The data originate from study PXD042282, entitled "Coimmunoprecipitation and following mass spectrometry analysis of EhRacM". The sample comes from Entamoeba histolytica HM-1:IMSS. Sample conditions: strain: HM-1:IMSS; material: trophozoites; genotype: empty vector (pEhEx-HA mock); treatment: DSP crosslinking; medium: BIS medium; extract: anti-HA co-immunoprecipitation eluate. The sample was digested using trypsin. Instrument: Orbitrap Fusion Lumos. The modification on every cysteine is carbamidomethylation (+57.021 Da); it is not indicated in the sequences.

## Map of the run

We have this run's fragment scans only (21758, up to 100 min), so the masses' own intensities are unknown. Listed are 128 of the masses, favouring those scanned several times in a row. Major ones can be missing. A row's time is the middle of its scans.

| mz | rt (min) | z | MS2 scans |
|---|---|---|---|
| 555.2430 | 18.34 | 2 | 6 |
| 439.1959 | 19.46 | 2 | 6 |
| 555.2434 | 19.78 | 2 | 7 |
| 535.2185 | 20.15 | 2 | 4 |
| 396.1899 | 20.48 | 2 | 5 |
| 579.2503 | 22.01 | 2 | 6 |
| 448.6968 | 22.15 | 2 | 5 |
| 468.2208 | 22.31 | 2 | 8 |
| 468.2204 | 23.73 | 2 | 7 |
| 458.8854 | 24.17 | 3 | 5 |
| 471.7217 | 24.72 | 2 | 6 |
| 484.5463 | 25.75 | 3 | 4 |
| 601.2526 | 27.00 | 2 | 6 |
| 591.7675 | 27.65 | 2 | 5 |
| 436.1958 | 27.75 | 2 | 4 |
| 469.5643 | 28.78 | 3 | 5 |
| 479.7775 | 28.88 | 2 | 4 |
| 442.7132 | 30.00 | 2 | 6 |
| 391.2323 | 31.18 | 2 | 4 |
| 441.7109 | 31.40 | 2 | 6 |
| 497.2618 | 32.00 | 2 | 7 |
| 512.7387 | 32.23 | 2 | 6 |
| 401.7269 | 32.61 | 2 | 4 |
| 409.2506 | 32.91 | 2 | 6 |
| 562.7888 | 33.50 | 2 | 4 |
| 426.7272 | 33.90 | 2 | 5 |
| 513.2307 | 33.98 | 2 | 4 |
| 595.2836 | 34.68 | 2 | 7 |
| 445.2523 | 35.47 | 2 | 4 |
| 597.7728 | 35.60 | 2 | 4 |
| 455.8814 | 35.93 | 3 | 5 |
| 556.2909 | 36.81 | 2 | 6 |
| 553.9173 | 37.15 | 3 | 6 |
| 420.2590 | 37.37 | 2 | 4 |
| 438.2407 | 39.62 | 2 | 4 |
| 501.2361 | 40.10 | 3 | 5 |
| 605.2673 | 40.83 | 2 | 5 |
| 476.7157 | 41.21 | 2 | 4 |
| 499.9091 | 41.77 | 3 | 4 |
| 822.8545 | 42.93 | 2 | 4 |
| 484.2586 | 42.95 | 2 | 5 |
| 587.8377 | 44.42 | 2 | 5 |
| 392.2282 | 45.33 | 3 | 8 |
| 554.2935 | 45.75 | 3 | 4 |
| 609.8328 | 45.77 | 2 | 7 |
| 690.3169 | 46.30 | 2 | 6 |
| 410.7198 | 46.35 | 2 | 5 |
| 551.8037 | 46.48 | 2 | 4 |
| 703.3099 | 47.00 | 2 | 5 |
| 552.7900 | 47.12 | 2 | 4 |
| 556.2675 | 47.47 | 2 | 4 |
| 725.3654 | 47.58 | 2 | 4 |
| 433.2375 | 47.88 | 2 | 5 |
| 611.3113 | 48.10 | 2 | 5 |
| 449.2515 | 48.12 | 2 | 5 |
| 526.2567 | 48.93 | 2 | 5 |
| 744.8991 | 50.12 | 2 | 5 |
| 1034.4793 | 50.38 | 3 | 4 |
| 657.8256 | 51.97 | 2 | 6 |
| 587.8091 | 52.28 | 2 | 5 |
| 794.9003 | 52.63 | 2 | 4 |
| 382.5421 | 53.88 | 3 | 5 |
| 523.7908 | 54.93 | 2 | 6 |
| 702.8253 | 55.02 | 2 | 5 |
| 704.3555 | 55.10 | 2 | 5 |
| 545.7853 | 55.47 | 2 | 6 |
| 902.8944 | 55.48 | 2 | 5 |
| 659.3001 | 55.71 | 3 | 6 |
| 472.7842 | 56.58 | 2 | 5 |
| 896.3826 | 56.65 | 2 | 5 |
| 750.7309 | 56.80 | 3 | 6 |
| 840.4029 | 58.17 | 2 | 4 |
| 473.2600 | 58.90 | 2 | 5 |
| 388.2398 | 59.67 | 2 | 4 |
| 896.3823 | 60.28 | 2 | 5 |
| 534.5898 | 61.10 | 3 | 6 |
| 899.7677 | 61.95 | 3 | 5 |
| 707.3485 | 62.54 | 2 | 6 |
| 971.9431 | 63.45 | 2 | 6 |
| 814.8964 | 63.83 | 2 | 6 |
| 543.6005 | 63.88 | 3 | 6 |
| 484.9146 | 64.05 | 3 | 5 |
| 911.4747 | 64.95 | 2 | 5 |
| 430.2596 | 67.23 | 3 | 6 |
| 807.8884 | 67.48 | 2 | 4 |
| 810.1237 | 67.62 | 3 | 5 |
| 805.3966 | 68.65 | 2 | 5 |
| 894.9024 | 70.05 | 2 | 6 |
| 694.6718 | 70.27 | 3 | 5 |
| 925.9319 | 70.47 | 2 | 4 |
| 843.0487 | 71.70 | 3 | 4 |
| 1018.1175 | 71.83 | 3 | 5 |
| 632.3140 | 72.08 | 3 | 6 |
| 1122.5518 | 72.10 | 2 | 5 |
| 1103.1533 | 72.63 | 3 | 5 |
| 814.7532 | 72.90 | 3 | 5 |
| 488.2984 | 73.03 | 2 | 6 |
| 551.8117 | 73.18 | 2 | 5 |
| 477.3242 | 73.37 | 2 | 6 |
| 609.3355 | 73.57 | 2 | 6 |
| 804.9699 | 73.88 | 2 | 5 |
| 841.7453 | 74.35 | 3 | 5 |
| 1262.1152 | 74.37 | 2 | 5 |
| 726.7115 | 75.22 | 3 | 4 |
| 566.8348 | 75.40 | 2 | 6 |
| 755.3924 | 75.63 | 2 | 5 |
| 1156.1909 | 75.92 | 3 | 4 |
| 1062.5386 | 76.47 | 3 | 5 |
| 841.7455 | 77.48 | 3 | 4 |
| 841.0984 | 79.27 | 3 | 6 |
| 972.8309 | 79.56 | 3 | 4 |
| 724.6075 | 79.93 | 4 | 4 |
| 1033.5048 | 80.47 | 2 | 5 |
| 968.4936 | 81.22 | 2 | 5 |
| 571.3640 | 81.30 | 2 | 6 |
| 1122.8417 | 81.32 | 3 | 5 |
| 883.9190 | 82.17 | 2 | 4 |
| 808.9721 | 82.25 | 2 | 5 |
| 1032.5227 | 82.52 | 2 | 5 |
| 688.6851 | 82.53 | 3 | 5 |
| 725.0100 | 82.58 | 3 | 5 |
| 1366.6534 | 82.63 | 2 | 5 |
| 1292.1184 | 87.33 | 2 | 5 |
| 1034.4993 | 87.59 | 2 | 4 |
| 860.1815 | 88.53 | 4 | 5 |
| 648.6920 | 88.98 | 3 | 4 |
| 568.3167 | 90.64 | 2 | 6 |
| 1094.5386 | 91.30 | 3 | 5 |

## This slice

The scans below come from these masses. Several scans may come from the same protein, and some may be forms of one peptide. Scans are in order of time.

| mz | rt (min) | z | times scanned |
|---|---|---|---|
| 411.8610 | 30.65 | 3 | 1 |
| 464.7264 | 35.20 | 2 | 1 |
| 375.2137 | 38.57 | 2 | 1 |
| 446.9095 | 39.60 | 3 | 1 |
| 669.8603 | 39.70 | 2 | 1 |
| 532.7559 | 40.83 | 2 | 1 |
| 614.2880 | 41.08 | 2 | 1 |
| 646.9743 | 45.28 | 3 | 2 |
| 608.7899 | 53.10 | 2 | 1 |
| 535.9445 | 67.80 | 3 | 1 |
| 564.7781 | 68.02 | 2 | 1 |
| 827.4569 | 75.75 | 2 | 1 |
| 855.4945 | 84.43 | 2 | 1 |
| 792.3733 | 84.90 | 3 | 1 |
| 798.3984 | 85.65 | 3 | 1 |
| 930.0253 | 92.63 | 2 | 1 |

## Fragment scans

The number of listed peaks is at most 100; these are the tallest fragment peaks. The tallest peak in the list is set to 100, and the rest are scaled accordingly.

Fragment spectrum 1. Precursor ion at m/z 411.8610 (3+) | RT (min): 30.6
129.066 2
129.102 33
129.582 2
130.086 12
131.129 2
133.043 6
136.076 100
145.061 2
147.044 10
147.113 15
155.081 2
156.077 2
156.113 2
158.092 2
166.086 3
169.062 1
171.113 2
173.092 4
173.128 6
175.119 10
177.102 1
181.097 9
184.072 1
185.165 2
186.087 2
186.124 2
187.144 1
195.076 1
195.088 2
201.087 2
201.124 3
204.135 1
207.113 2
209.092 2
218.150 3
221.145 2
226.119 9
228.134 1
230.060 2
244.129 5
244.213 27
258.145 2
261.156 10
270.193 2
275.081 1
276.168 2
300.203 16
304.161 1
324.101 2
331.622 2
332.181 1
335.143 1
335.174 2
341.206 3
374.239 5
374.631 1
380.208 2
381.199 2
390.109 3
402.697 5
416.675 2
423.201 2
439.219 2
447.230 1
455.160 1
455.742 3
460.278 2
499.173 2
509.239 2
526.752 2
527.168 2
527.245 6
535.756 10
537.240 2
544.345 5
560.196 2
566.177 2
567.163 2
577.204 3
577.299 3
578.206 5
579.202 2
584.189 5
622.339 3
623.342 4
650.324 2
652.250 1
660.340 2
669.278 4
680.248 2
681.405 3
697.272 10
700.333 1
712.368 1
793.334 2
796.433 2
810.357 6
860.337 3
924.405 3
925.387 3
Proposed sequence: YCNDHGILNK
Assignment confidence: firm, 99%
From: asparagine--tRNA ligase (EHI_126920, C4LWW8)
Annotation:
129.102 y1-H2O
130.086 y1-NH3
133.043 imm. C(cam)
136.076 imm. Y
147.113 y1
244.129 y2-NH3
261.156 y2
304.161 y8³⁺
324.101 b2
341.206 y6²⁺
374.239 y3
390.109 internal CND
423.201 internal DHGI
447.230 y8-NH3²⁺
455.742 y8²⁺
526.752 y9-H2O²⁺
527.168 internal CNDH
527.245 y9-NH3²⁺
535.756 y9²⁺
544.345 y5
681.405 y6
796.433 y7
860.337 b7

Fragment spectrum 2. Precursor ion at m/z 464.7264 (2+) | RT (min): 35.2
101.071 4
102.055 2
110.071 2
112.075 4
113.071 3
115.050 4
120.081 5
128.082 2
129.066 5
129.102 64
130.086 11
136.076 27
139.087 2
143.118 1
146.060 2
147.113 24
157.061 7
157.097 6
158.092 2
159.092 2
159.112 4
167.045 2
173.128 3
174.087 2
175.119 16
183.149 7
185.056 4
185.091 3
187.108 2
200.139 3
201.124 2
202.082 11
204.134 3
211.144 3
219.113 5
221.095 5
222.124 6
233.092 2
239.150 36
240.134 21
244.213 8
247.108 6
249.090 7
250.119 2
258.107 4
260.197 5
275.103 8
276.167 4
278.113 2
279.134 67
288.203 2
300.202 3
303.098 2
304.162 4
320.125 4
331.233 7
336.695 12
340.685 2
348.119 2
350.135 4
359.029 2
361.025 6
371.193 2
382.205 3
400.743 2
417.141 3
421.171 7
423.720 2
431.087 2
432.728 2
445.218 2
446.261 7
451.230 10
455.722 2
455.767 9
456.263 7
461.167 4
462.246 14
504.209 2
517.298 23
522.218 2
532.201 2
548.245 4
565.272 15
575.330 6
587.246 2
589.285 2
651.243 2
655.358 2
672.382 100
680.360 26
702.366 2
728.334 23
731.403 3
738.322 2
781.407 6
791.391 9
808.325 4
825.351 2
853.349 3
Proposed sequence: M[Oxidation]TYADAIK
Assignment confidence: firm, 99%
From: asparagine--tRNA ligase (EHI_126920, C4LWW8)
Annotation:
129.102 y1-H2O
130.086 y1-NH3
136.076 imm. Y
147.113 y1
185.091 b2-CH4SO
221.095 a2
249.090 b2
260.197 y2
331.233 y3
340.685 y6²⁺
382.205 y7-H2O²⁺
432.728 precursor-CH4SO²⁺
446.261 y4
455.722 precursor-H2O²⁺
517.298 y5
651.243 b6-H2O
680.360 y6
781.407 y7

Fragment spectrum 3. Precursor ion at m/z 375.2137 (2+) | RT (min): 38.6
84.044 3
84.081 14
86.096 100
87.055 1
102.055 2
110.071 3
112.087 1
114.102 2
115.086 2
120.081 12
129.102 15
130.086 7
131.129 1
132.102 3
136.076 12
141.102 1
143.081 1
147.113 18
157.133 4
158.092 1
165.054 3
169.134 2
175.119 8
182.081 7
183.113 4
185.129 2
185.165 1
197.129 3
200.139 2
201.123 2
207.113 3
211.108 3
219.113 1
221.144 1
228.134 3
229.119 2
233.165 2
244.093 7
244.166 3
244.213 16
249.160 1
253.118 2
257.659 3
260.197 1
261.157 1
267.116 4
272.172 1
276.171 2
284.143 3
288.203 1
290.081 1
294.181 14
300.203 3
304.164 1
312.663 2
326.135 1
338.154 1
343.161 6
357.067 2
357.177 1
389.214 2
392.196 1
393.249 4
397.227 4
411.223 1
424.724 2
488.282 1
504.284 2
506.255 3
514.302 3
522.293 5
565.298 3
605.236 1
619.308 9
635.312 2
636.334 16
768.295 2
Proposed sequence: LAFSSPK
Assignment confidence: tentative, 50%
From: Heat shock protein 70, putative (EHI_148990, C4LT65), if the peptide is right
Annotation:
84.081 imm. K-NH3
86.096 imm. L/I
120.081 imm. F
129.102 y1-H2O
130.086 y1-NH3
147.113 y1
157.133 a2
185.129 b2
219.113 internal AF
244.166 y2
565.298 y5
619.308 y6-NH3
636.334 y6

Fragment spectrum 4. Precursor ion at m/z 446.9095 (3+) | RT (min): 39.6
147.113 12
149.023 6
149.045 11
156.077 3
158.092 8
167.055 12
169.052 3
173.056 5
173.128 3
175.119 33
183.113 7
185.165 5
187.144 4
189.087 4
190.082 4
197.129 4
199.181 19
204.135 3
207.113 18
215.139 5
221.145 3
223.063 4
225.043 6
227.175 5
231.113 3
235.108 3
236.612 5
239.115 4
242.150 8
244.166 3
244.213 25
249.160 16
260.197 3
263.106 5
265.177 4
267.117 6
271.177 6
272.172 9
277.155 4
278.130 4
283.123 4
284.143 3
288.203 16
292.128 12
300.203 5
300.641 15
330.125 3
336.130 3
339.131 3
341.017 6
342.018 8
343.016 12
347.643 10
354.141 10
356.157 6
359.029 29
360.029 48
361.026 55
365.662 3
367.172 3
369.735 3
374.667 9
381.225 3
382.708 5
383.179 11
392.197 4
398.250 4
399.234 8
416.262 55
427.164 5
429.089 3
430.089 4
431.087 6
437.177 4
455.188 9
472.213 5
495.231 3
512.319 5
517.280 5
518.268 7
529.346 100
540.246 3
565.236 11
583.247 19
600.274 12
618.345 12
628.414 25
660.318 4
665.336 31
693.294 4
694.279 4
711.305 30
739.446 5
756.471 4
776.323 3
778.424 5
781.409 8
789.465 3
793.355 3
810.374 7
Proposed sequence: SEHTQQVLQLR
Assignment confidence: firm, 99%
From: asparagine--tRNA ligase (EHI_126920, C4LWW8)
Annotation:
158.092 y1-NH3
175.119 y1
189.087 a2
239.115 internal HT
242.150 internal LQ
265.177 y4²⁺
271.177 y2-NH3
283.123 b5-H2O²⁺
288.203 y2
292.128 b5²⁺
336.130 b3-H2O
347.643 b6-NH3²⁺
354.141 b3
356.157 b6²⁺
367.172 internal HTQ
398.250 y3-H2O
399.234 y3-NH3
416.262 y3
437.177 b4-H2O
455.188 b4
495.231 internal HTQQ
512.319 y4-NH3
529.346 y4
565.236 b5-H2O
583.247 b5
628.414 y5
693.294 b6-H2O
694.279 b6-NH3
711.305 b6
739.446 y6-NH3
756.471 y6
810.374 b7

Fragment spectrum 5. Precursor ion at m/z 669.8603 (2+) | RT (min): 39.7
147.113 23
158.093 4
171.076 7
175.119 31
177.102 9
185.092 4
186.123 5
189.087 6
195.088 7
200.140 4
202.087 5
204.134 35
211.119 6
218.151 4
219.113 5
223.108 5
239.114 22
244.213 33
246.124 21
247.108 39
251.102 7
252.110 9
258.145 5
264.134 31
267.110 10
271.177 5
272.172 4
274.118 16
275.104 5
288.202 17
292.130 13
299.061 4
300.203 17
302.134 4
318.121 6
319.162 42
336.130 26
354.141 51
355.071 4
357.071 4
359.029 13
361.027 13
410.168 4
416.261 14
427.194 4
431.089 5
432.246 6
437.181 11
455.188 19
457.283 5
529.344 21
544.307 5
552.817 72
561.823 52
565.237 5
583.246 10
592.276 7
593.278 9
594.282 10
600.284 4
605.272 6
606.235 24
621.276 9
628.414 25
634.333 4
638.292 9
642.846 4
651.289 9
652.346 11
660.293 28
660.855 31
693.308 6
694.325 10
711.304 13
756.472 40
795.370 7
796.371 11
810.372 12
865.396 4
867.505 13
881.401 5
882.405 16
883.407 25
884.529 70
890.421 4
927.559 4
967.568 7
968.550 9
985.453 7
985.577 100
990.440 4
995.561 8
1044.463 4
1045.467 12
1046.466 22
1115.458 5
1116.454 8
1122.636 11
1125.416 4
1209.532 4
The same neutral mass as scan 4, at another charge and at about the same time. The peaks in common include scan 4's b6, b7, y1, y2, y3, y4, y5 and y6.
Proposed sequence: SEHTQQVLQLR
Assignment confidence: firm, 99%
From: asparagine--tRNA ligase (EHI_126920, C4LWW8)
Annotation:
158.093 y1-NH3
175.119 y1
189.087 a2
211.119 internal HT-CO
239.114 internal HT
267.110 internal EH
271.177 y2-NH3
288.202 y2
292.130 b5²⁺
336.130 b3-H2O
354.141 b3
416.261 y3
427.194 a4
437.181 b4-H2O
455.188 b4
529.344 y4
552.817 y9-H2O²⁺
561.823 y9²⁺
565.237 b5-H2O
583.246 b5
628.414 y5
660.855 precursor-H2O²⁺
711.304 b6
756.472 y6
810.372 b7
867.505 y7-NH3
884.529 y7
967.568 y8-H2O
968.550 y8-NH3
985.577 y8
1122.636 y9

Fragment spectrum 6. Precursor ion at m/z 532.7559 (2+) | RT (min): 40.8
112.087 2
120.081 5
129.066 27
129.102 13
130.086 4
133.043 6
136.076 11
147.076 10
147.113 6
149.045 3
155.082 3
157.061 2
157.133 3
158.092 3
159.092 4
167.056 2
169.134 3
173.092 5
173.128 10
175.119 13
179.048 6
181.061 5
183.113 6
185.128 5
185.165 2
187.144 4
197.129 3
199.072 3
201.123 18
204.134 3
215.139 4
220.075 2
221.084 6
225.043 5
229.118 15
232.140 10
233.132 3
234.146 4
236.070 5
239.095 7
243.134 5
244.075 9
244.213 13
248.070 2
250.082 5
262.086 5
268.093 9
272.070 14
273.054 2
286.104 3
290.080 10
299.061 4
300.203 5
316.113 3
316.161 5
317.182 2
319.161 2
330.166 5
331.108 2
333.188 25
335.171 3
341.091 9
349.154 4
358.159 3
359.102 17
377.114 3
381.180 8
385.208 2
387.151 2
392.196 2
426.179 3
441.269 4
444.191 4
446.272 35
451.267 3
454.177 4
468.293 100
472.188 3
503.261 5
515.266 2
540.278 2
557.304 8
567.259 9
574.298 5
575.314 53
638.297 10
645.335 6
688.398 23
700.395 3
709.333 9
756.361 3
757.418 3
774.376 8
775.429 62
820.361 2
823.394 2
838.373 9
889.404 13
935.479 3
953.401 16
Proposed sequence: ECSLEITGR
Assignment confidence: firm, 99%
From: asparagine--tRNA ligase (EHI_126920, C4LWW8)
Annotation:
112.087 imm. R-NH3
133.043 imm. C(cam)
158.092 y1-NH3
175.119 y1
232.140 y2
262.086 a2
272.070 b2-H2O
290.080 b2
316.161 y3-NH3
330.166 internal SLE
333.188 y3
359.102 b3-H2O
377.114 b3
446.272 y4
472.188 b4-H2O
557.304 y5-H2O
575.314 y5
688.398 y6
757.418 y7-H2O
775.429 y7

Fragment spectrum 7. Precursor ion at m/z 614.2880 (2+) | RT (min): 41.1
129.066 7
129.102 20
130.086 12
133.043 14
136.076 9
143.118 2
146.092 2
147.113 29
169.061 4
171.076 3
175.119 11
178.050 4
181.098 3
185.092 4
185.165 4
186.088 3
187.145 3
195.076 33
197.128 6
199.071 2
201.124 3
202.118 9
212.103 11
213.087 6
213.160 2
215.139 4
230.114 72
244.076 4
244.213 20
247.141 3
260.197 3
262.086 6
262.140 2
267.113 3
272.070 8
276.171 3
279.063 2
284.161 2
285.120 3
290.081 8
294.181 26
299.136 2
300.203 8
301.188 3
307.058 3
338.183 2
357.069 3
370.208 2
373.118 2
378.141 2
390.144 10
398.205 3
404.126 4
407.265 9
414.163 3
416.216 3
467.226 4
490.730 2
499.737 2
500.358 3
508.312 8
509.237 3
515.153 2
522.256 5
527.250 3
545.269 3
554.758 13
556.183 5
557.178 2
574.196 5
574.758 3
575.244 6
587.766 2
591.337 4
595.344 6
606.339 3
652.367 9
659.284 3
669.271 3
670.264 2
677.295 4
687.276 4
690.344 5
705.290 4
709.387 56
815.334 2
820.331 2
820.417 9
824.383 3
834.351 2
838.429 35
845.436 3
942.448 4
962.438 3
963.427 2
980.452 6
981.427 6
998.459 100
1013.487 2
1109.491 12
Proposed sequence: TQCEGGSTLFK
Assignment confidence: firm, 99%
From: asparagine--tRNA ligase (EHI_126920, C4LWW8)
Annotation:
129.102 y1-H2O
130.086 y1-NH3
133.043 imm. C(cam)
147.113 y1
187.145 internal TL-CO
197.128 internal TL-H2O
202.118 a2
212.103 b2-H2O
213.087 b2-NH3
215.139 internal TL
230.114 b2
262.086 internal CE-CO
272.070 internal CE-H2O
276.171 y2-H2O
290.081 internal CE
294.181 y2
373.118 b3-NH3
390.144 b3
404.126 internal CEGG
407.265 y3
490.730 y9-H2O²⁺
499.737 y9²⁺
508.312 y4
554.758 y10-H2O²⁺
595.344 y5
652.367 y6
709.387 y7
820.417 y8-H2O
838.429 y8
980.452 y9-H2O
981.427 y9-NH3
998.459 y9
1109.491 y10-NH3

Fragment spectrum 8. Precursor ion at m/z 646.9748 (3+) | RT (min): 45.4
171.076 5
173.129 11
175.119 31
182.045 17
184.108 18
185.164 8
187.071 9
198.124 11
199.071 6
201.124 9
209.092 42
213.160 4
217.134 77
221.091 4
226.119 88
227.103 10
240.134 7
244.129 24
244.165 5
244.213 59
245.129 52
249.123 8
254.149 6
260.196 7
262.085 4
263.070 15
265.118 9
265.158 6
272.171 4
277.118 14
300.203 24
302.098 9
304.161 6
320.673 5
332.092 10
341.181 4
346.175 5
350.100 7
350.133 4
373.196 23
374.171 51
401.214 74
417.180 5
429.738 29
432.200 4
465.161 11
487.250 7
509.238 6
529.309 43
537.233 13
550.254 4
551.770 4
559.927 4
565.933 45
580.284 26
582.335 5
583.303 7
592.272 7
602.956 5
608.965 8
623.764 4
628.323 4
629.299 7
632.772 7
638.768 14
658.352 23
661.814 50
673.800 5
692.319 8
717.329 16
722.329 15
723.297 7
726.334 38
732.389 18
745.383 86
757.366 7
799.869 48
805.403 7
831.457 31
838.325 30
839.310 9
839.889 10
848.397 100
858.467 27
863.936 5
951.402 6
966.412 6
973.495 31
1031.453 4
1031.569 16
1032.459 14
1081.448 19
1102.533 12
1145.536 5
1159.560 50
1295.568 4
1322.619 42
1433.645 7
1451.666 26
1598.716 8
Proposed sequence: DKPFEYGEDISEKPER
Assignment confidence: firm, 99%
From: asparagine--tRNA ligase (EHI_126920, C4LWW8)
Annotation:
173.129 internal IS-CO
175.119 y1
187.071 internal GE
201.124 internal IS
217.134 internal PF-CO
221.091 internal YG
226.119 b2-H2O
227.103 b2-NH3
244.129 b2
245.129 internal PF
249.123 internal FE-CO
265.158 y4²⁺
277.118 internal FE
302.098 internal GED
304.161 y2
320.673 y5-H2O²⁺
341.181 b3
350.133 internal EYG
373.196 y6²⁺
374.171 internal PFE
401.214 y3
429.738 y7²⁺
465.161 internal YGED
487.250 y8²⁺
529.309 y4
537.233 internal PFEY
551.770 y9²⁺
565.933 y14³⁺
580.284 y10²⁺
632.772 b11-NH3²⁺
658.352 y5
661.814 y11²⁺
717.329 y12-H2O²⁺
723.297 internal PFEYGE
726.334 y12²⁺
745.383 y6
799.869 y13²⁺
839.889 y14-NH3²⁺
848.397 y14²⁺
858.467 y7
966.412 b8
973.495 y8
1081.448 b9
1102.533 y9
1159.560 y10
1322.619 y11
1433.645 y12-H2O
1451.666 y12

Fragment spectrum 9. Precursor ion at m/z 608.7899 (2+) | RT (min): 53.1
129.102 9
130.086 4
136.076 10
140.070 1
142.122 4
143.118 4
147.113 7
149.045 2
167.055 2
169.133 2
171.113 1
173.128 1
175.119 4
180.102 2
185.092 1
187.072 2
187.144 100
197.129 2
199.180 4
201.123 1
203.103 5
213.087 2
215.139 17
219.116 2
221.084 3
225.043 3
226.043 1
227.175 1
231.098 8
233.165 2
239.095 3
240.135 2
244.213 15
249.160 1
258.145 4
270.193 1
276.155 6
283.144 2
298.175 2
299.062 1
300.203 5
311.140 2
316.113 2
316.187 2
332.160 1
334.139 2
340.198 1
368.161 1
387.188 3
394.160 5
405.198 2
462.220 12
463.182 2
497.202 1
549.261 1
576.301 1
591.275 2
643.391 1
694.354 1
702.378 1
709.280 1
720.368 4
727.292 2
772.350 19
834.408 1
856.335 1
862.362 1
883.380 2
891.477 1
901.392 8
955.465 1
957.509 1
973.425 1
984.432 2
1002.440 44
Proposed sequence: TITEYFGEEK
Assignment confidence: firm, 99%
From: Heat shock protein 70, putative (EHI_148990, C4LT65)
Annotation:
129.102 y1-H2O
130.086 y1-NH3
136.076 imm. Y
147.113 y1
187.072 internal GE
187.144 a2
197.129 b2-H2O
203.103 internal TE-CO
213.087 internal TE-H2O
215.139 b2
231.098 internal TE
258.145 y2-H2O
276.155 y2
283.144 internal YF-CO
298.175 b3-H2O
311.140 internal YF
316.113 internal GEE
316.187 b3
334.139 internal FGE
368.161 internal YFG
387.188 y3-H2O
394.160 internal TEY
405.198 y3
462.220 y4
463.182 internal FGEE
497.202 internal EYFG
549.261 y9-H2O²⁺
591.275 y5-H2O
772.350 y6
883.380 y7-H2O
901.392 y7
984.432 y8-H2O
1002.440 y8

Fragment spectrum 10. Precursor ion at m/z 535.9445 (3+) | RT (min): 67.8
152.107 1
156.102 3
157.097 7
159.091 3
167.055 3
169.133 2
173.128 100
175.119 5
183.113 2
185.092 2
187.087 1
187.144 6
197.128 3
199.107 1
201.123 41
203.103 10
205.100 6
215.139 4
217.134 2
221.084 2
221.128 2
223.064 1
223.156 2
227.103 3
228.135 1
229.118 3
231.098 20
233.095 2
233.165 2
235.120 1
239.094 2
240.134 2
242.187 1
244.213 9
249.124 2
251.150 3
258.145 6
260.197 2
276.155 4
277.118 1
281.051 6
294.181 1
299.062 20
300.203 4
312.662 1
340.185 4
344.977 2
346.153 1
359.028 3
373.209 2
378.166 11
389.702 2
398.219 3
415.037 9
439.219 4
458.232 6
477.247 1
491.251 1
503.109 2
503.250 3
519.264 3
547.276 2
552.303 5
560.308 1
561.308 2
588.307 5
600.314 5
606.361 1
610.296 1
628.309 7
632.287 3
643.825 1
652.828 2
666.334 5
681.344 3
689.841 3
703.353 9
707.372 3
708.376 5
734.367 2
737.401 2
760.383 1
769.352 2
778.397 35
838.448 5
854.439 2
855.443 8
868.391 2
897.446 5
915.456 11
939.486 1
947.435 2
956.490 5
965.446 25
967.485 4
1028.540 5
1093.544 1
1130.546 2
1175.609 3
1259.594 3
Proposed sequence: SITEFLHPELYEK
Assignment confidence: firm, 99%
From: Heat shock protein 70, putative (EHI_148990, C4LT65)
Annotation:
173.128 a2
183.113 b2-H2O
187.144 internal IT-CO
197.128 internal IT-H2O
199.107 internal PE-CO
201.123 b2
203.103 internal TE-CO
215.139 internal IT
223.156 internal LH-CO
227.103 internal PE
231.098 internal TE
235.120 internal HP
249.124 internal EF-CO
251.150 internal LH
258.145 y2-H2O
276.155 y2
277.118 internal EF
340.185 internal PEL
378.166 internal TEF
389.702 y6²⁺
398.219 internal FLH
439.219 y3
458.232 y7²⁺
477.247 internal LHPE
491.251 internal ITEF
503.250 internal PELY
552.303 y4
588.307 y9²⁺
643.825 y10-H2O²⁺
652.828 y10²⁺
681.344 y5
703.353 y11²⁺
760.383 y6-H2O
778.397 y6
897.446 y7-H2O
915.456 y7
1028.540 y8
1175.609 y9
Probable second peptide in the scan: DIDGLKPSDFGTWR, charge 3, m/z 536.27; its peaks: y1 175.119, b2 229.118, y4 519.264, y5 666.334, y7 868.391, y8 965.446, y9 1093.544

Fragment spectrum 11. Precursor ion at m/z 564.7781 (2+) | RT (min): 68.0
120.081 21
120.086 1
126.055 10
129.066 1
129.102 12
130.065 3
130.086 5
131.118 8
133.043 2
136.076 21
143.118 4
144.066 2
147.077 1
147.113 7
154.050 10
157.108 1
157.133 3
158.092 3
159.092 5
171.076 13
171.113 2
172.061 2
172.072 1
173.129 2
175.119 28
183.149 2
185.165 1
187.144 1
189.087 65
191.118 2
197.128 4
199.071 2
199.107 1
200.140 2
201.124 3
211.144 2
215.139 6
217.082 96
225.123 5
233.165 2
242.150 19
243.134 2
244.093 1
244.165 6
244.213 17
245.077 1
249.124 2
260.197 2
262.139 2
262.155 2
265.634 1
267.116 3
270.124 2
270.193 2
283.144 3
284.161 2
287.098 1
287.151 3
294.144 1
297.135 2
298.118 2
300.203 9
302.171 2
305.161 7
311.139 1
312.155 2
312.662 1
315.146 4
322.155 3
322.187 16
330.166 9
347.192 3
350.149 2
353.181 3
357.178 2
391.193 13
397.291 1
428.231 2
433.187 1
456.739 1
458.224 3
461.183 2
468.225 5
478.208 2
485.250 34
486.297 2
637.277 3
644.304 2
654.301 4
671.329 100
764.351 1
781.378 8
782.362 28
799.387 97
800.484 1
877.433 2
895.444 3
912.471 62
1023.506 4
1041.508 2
Proposed sequence: SEIQWYFR
Assignment confidence: firm, 99%
From: asparagine--tRNA ligase (EHI_126920, C4LWW8)
Annotation:
120.081 imm. F
136.076 imm. Y
157.108 y1-H2O
158.092 y1-NH3
159.092 imm. W
175.119 y1
189.087 a2
199.071 b2-H2O
215.139 internal EI-CO
217.082 b2
225.123 internal EI-H2O
242.150 internal IQ
243.134 internal EI
283.144 internal YF-CO
287.151 internal QW-CO
302.171 a3
305.161 y2-NH3
311.139 internal YF
312.155 b3-H2O
315.146 internal QW
322.155 internal WY-CO
322.187 y2
330.166 b3
350.149 internal WY
428.231 internal IQW
456.739 y6²⁺
458.224 b4
468.225 y3-NH3
478.208 internal QWY
485.250 y3
644.304 b5
654.301 y4-NH3
671.329 y4
782.362 y5-NH3
799.387 y5
895.444 y6-NH3
912.471 y6
1023.506 y7-H2O
1041.508 y7

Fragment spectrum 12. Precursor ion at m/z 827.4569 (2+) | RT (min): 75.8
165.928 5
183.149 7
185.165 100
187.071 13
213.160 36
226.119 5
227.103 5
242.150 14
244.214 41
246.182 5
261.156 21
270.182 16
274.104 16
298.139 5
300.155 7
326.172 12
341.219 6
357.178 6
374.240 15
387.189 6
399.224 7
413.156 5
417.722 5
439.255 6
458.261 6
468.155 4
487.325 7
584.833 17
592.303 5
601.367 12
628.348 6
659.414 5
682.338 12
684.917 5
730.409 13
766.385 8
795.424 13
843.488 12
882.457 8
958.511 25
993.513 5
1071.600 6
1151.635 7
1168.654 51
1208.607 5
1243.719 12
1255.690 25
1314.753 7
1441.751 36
Proposed sequence: VIGESPIDLENIINK
Assignment confidence: firm, 99%
From: asparagine--tRNA ligase (EHI_126920, C4LWW8)
Annotation:
185.165 a2
187.071 internal GE
213.160 b2
261.156 y2
270.182 b3
274.104 internal GES
300.155 internal IGE
326.172 internal PID
341.219 internal NII
357.178 internal LEN
374.240 y3
387.189 internal IGES
399.224 b4
439.255 internal PIDL
487.325 y4
584.833 y10²⁺
601.367 y5
628.348 y11²⁺
682.338 internal PIDLEN
730.409 y6
843.488 y7
958.511 y8
1071.600 y9
1151.635 y10-NH3
1168.654 y10
1255.690 y11
1441.751 y13

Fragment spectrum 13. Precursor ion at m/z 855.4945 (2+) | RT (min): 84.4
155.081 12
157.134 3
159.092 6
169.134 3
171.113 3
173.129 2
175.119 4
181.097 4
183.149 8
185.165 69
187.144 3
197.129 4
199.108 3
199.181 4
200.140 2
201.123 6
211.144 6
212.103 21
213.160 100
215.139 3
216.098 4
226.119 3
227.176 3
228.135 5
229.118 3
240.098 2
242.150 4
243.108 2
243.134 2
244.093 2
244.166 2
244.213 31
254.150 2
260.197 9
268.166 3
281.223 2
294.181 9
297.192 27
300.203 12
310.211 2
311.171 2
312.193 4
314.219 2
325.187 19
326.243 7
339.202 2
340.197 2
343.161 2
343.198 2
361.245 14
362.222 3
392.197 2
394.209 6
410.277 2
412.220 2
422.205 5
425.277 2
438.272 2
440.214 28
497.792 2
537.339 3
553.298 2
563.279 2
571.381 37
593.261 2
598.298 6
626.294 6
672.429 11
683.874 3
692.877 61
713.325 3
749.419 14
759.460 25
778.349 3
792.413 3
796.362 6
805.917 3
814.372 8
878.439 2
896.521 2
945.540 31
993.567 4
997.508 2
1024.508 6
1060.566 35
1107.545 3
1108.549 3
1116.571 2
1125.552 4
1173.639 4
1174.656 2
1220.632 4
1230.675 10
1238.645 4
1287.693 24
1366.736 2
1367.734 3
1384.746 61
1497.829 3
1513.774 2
Proposed sequence: VILPGGIDWSTPITLK
Assignment confidence: firm, 99%
From: Heat shock protein 70, putative (EHI_148990, C4LT65)
Annotation:
155.081 internal PG
159.092 imm. W
171.113 internal GI
181.097 internal TP-H2O
183.149 internal LP-CO
185.165 a2
187.144 internal IT-CO
197.129 internal IT-H2O
199.108 internal TP
199.181 internal IL-CO
201.123 internal ID-CO
211.144 internal LP
212.103 internal PGG
213.160 b2
215.139 internal IT
227.176 internal IL
228.135 internal GGI
229.118 internal ID
260.197 y2
268.166 internal LPG
294.181 internal TPI-H2O
312.193 internal TPI
325.187 internal LPGG
326.243 b3
343.161 internal GGID
361.245 y3
425.277 internal PITL
440.214 internal PGGID
537.339 b6
571.381 y5
626.294 internal PGGIDW
672.429 y6
683.874 y13-H2O²⁺
692.877 y13²⁺
749.419 y14²⁺
759.460 y7
945.540 y8
1060.566 y9
1230.675 y11
1287.693 y12
1366.736 y13-H2O
1367.734 y13-H2O+i
1384.746 y13
1497.829 y14

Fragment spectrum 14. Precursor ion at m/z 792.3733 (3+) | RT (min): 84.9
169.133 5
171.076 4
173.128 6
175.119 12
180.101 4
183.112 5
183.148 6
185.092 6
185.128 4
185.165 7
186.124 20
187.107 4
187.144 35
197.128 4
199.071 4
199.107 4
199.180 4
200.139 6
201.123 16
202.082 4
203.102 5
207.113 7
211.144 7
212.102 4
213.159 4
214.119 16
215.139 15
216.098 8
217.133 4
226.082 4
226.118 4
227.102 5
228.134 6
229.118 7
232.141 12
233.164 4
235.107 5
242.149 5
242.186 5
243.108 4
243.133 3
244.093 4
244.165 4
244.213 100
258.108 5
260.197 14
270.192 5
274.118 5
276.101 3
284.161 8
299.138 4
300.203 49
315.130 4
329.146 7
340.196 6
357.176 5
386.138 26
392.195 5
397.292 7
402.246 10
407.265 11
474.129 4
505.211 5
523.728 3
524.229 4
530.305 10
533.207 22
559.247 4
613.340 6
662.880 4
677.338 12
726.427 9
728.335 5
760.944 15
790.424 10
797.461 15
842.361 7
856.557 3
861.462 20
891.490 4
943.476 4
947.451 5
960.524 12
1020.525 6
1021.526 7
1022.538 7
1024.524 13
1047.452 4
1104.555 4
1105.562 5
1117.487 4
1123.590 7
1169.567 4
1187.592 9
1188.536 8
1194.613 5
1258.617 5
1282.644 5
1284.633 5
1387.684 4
Proposed sequence: NVDAQEGGAFGAAYYALM[Oxidation]QGLGR
Assignment confidence: firm, 99%
From: Heat shock protein 70, putative (EHI_148990, C4LT65)
Annotation:
175.119 y1
186.124 a2
214.119 b2
226.082 internal EGG-H2O
228.134 internal GLG
232.141 y2
244.093 internal EGG
315.130 internal DAQ
329.146 b3
402.246 y4
530.305 y5
613.340 y6-CH4SO
677.338 y6
726.427 y7-CH4SO
790.424 y7
797.461 y8-CH4SO
842.361 b9
861.462 y8
960.524 y9-CH4SO
1024.524 y9
1117.487 b12
1123.590 y10-CH4SO
1187.592 y10
1188.536 b13
1258.617 y11

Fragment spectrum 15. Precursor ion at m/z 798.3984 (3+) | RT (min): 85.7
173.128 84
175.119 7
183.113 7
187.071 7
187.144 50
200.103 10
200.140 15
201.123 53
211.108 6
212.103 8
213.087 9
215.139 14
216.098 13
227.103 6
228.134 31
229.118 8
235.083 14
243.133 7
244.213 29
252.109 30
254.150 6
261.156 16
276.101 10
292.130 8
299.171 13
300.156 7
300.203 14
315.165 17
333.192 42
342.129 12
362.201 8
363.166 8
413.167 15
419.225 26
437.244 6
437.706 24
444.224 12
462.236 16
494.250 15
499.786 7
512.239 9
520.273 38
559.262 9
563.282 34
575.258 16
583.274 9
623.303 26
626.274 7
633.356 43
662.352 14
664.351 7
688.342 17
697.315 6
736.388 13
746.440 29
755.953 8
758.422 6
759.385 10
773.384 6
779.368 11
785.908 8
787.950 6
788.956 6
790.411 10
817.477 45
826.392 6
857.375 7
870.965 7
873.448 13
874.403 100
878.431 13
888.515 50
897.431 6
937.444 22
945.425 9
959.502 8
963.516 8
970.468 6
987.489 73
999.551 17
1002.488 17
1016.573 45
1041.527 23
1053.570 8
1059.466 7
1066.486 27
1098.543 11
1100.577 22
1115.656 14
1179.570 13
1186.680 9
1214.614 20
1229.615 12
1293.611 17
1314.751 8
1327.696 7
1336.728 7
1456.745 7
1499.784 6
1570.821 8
Proposed sequence: NHPPEIADILNLEM[Oxidation]QVTEWK
Assignment confidence: firm, 99%
From: asparagine--tRNA ligase (EHI_126920, C4LWW8)
Annotation:
235.083 b2-NH3
252.109 b2
300.156 internal IAD
333.192 y2
437.706 b8²⁺
444.224 y3-H2O
462.236 y3
494.250 b9²⁺
563.282 y4
575.258 b5
623.303 internal PPEIAD
662.352 y5
664.351 b12²⁺
688.342 b6
759.385 b7
773.384 y6-NH3
790.411 y6
857.375 b8-NH3
873.448 y7-CH4SO
874.403 b8
937.444 y7
970.468 b9-NH3
987.489 b9
1002.488 y8-CH4SO
1066.486 y8
1100.577 b10
1179.570 y9
1214.614 b11
1229.615 y10-CH4SO
1293.611 y10
1327.696 b12
1456.745 b13

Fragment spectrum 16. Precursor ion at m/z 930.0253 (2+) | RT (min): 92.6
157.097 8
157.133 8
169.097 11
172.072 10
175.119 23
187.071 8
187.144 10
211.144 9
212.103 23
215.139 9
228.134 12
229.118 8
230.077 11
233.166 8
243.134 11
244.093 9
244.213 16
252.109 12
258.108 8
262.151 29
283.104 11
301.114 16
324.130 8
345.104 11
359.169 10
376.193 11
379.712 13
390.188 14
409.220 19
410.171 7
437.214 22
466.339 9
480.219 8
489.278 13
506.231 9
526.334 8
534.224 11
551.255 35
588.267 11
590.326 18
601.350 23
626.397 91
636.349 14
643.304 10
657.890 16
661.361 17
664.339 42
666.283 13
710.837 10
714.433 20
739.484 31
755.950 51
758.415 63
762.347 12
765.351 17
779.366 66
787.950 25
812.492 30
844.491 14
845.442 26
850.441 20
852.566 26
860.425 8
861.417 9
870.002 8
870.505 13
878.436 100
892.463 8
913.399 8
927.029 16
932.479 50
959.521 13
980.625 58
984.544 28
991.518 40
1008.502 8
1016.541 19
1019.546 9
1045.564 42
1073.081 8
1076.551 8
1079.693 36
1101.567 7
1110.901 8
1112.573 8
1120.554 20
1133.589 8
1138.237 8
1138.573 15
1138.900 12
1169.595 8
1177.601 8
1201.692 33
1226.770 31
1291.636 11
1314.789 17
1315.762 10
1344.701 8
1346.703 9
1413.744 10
Proposed sequence: VGVDDFFVQIIPILQR
Assignment confidence: firm, 99%
From: Importin beta-3 family protein, putative (EHI_081250, C4M5B0)
Annotation:
157.097 b2
175.119 y1
626.397 y5
739.484 y6
762.347 b7-H2O
852.566 y7
861.417 b8-H2O
980.625 y8
1079.693 y9
1226.770 y10

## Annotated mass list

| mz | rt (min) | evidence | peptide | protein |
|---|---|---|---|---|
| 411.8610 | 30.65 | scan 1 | YCNDHGILNK | asparagine--tRNA ligase (C4LWW8) |
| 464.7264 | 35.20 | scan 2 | M[Oxidation]TYADAIK | asparagine--tRNA ligase (C4LWW8) |
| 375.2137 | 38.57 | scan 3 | LAFSSPK (uncertain) | Heat shock protein 70, putative (C4LT65), if the peptide is right |
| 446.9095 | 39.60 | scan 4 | SEHTQQVLQLR | asparagine--tRNA ligase (C4LWW8) |
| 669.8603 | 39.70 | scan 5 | SEHTQQVLQLR | asparagine--tRNA ligase (C4LWW8) |
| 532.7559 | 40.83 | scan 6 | ECSLEITGR | asparagine--tRNA ligase (C4LWW8) |
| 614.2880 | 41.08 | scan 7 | TQCEGGSTLFK | asparagine--tRNA ligase (C4LWW8) |
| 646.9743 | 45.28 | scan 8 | DKPFEYGEDISEKPER | asparagine--tRNA ligase (C4LWW8) |
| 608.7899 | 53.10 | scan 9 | TITEYFGEEK | Heat shock protein 70, putative (C4LT65) |
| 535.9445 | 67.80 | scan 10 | SITEFLHPELYEK | Heat shock protein 70, putative (C4LT65) |
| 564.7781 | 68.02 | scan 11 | SEIQWYFR | asparagine--tRNA ligase (C4LWW8) |
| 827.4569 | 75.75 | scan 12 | VIGESPIDLENIINK | asparagine--tRNA ligase (C4LWW8) |
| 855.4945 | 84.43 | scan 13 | VILPGGIDWSTPITLK | Heat shock protein 70, putative (C4LT65) |
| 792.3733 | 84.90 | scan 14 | NVDAQEGGAFGAAYYALM[Oxidation]QGLGR | Heat shock protein 70, putative (C4LT65) |
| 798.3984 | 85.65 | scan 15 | NHPPEIADILNLEM[Oxidation]QVTEWK | asparagine--tRNA ligase (C4LWW8) |
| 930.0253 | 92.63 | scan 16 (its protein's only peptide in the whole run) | VGVDDFFVQIIPILQR | Importin beta-3 family protein, putative (C4M5B0) (rests on one peptide) |

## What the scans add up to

- Scans 1, 2, 4, 5, 6, 7, 8, 11, 12 and 15: 9 peptides of asparagine--tRNA ligase (EHI_126920, C4LWW8). These scans cover residues 77-85, 93-127, 144-162, 181-191 and 295-328 of its 451 residues.
- Scans 9, 10, 13 and 14: 4 peptides of Heat shock protein 70, putative (EHI_148990, C4LT65). These scans cover residues 307-322, 371-380, 384-406 and 725-737 of its 769 residues. Scan 3 may belong here too.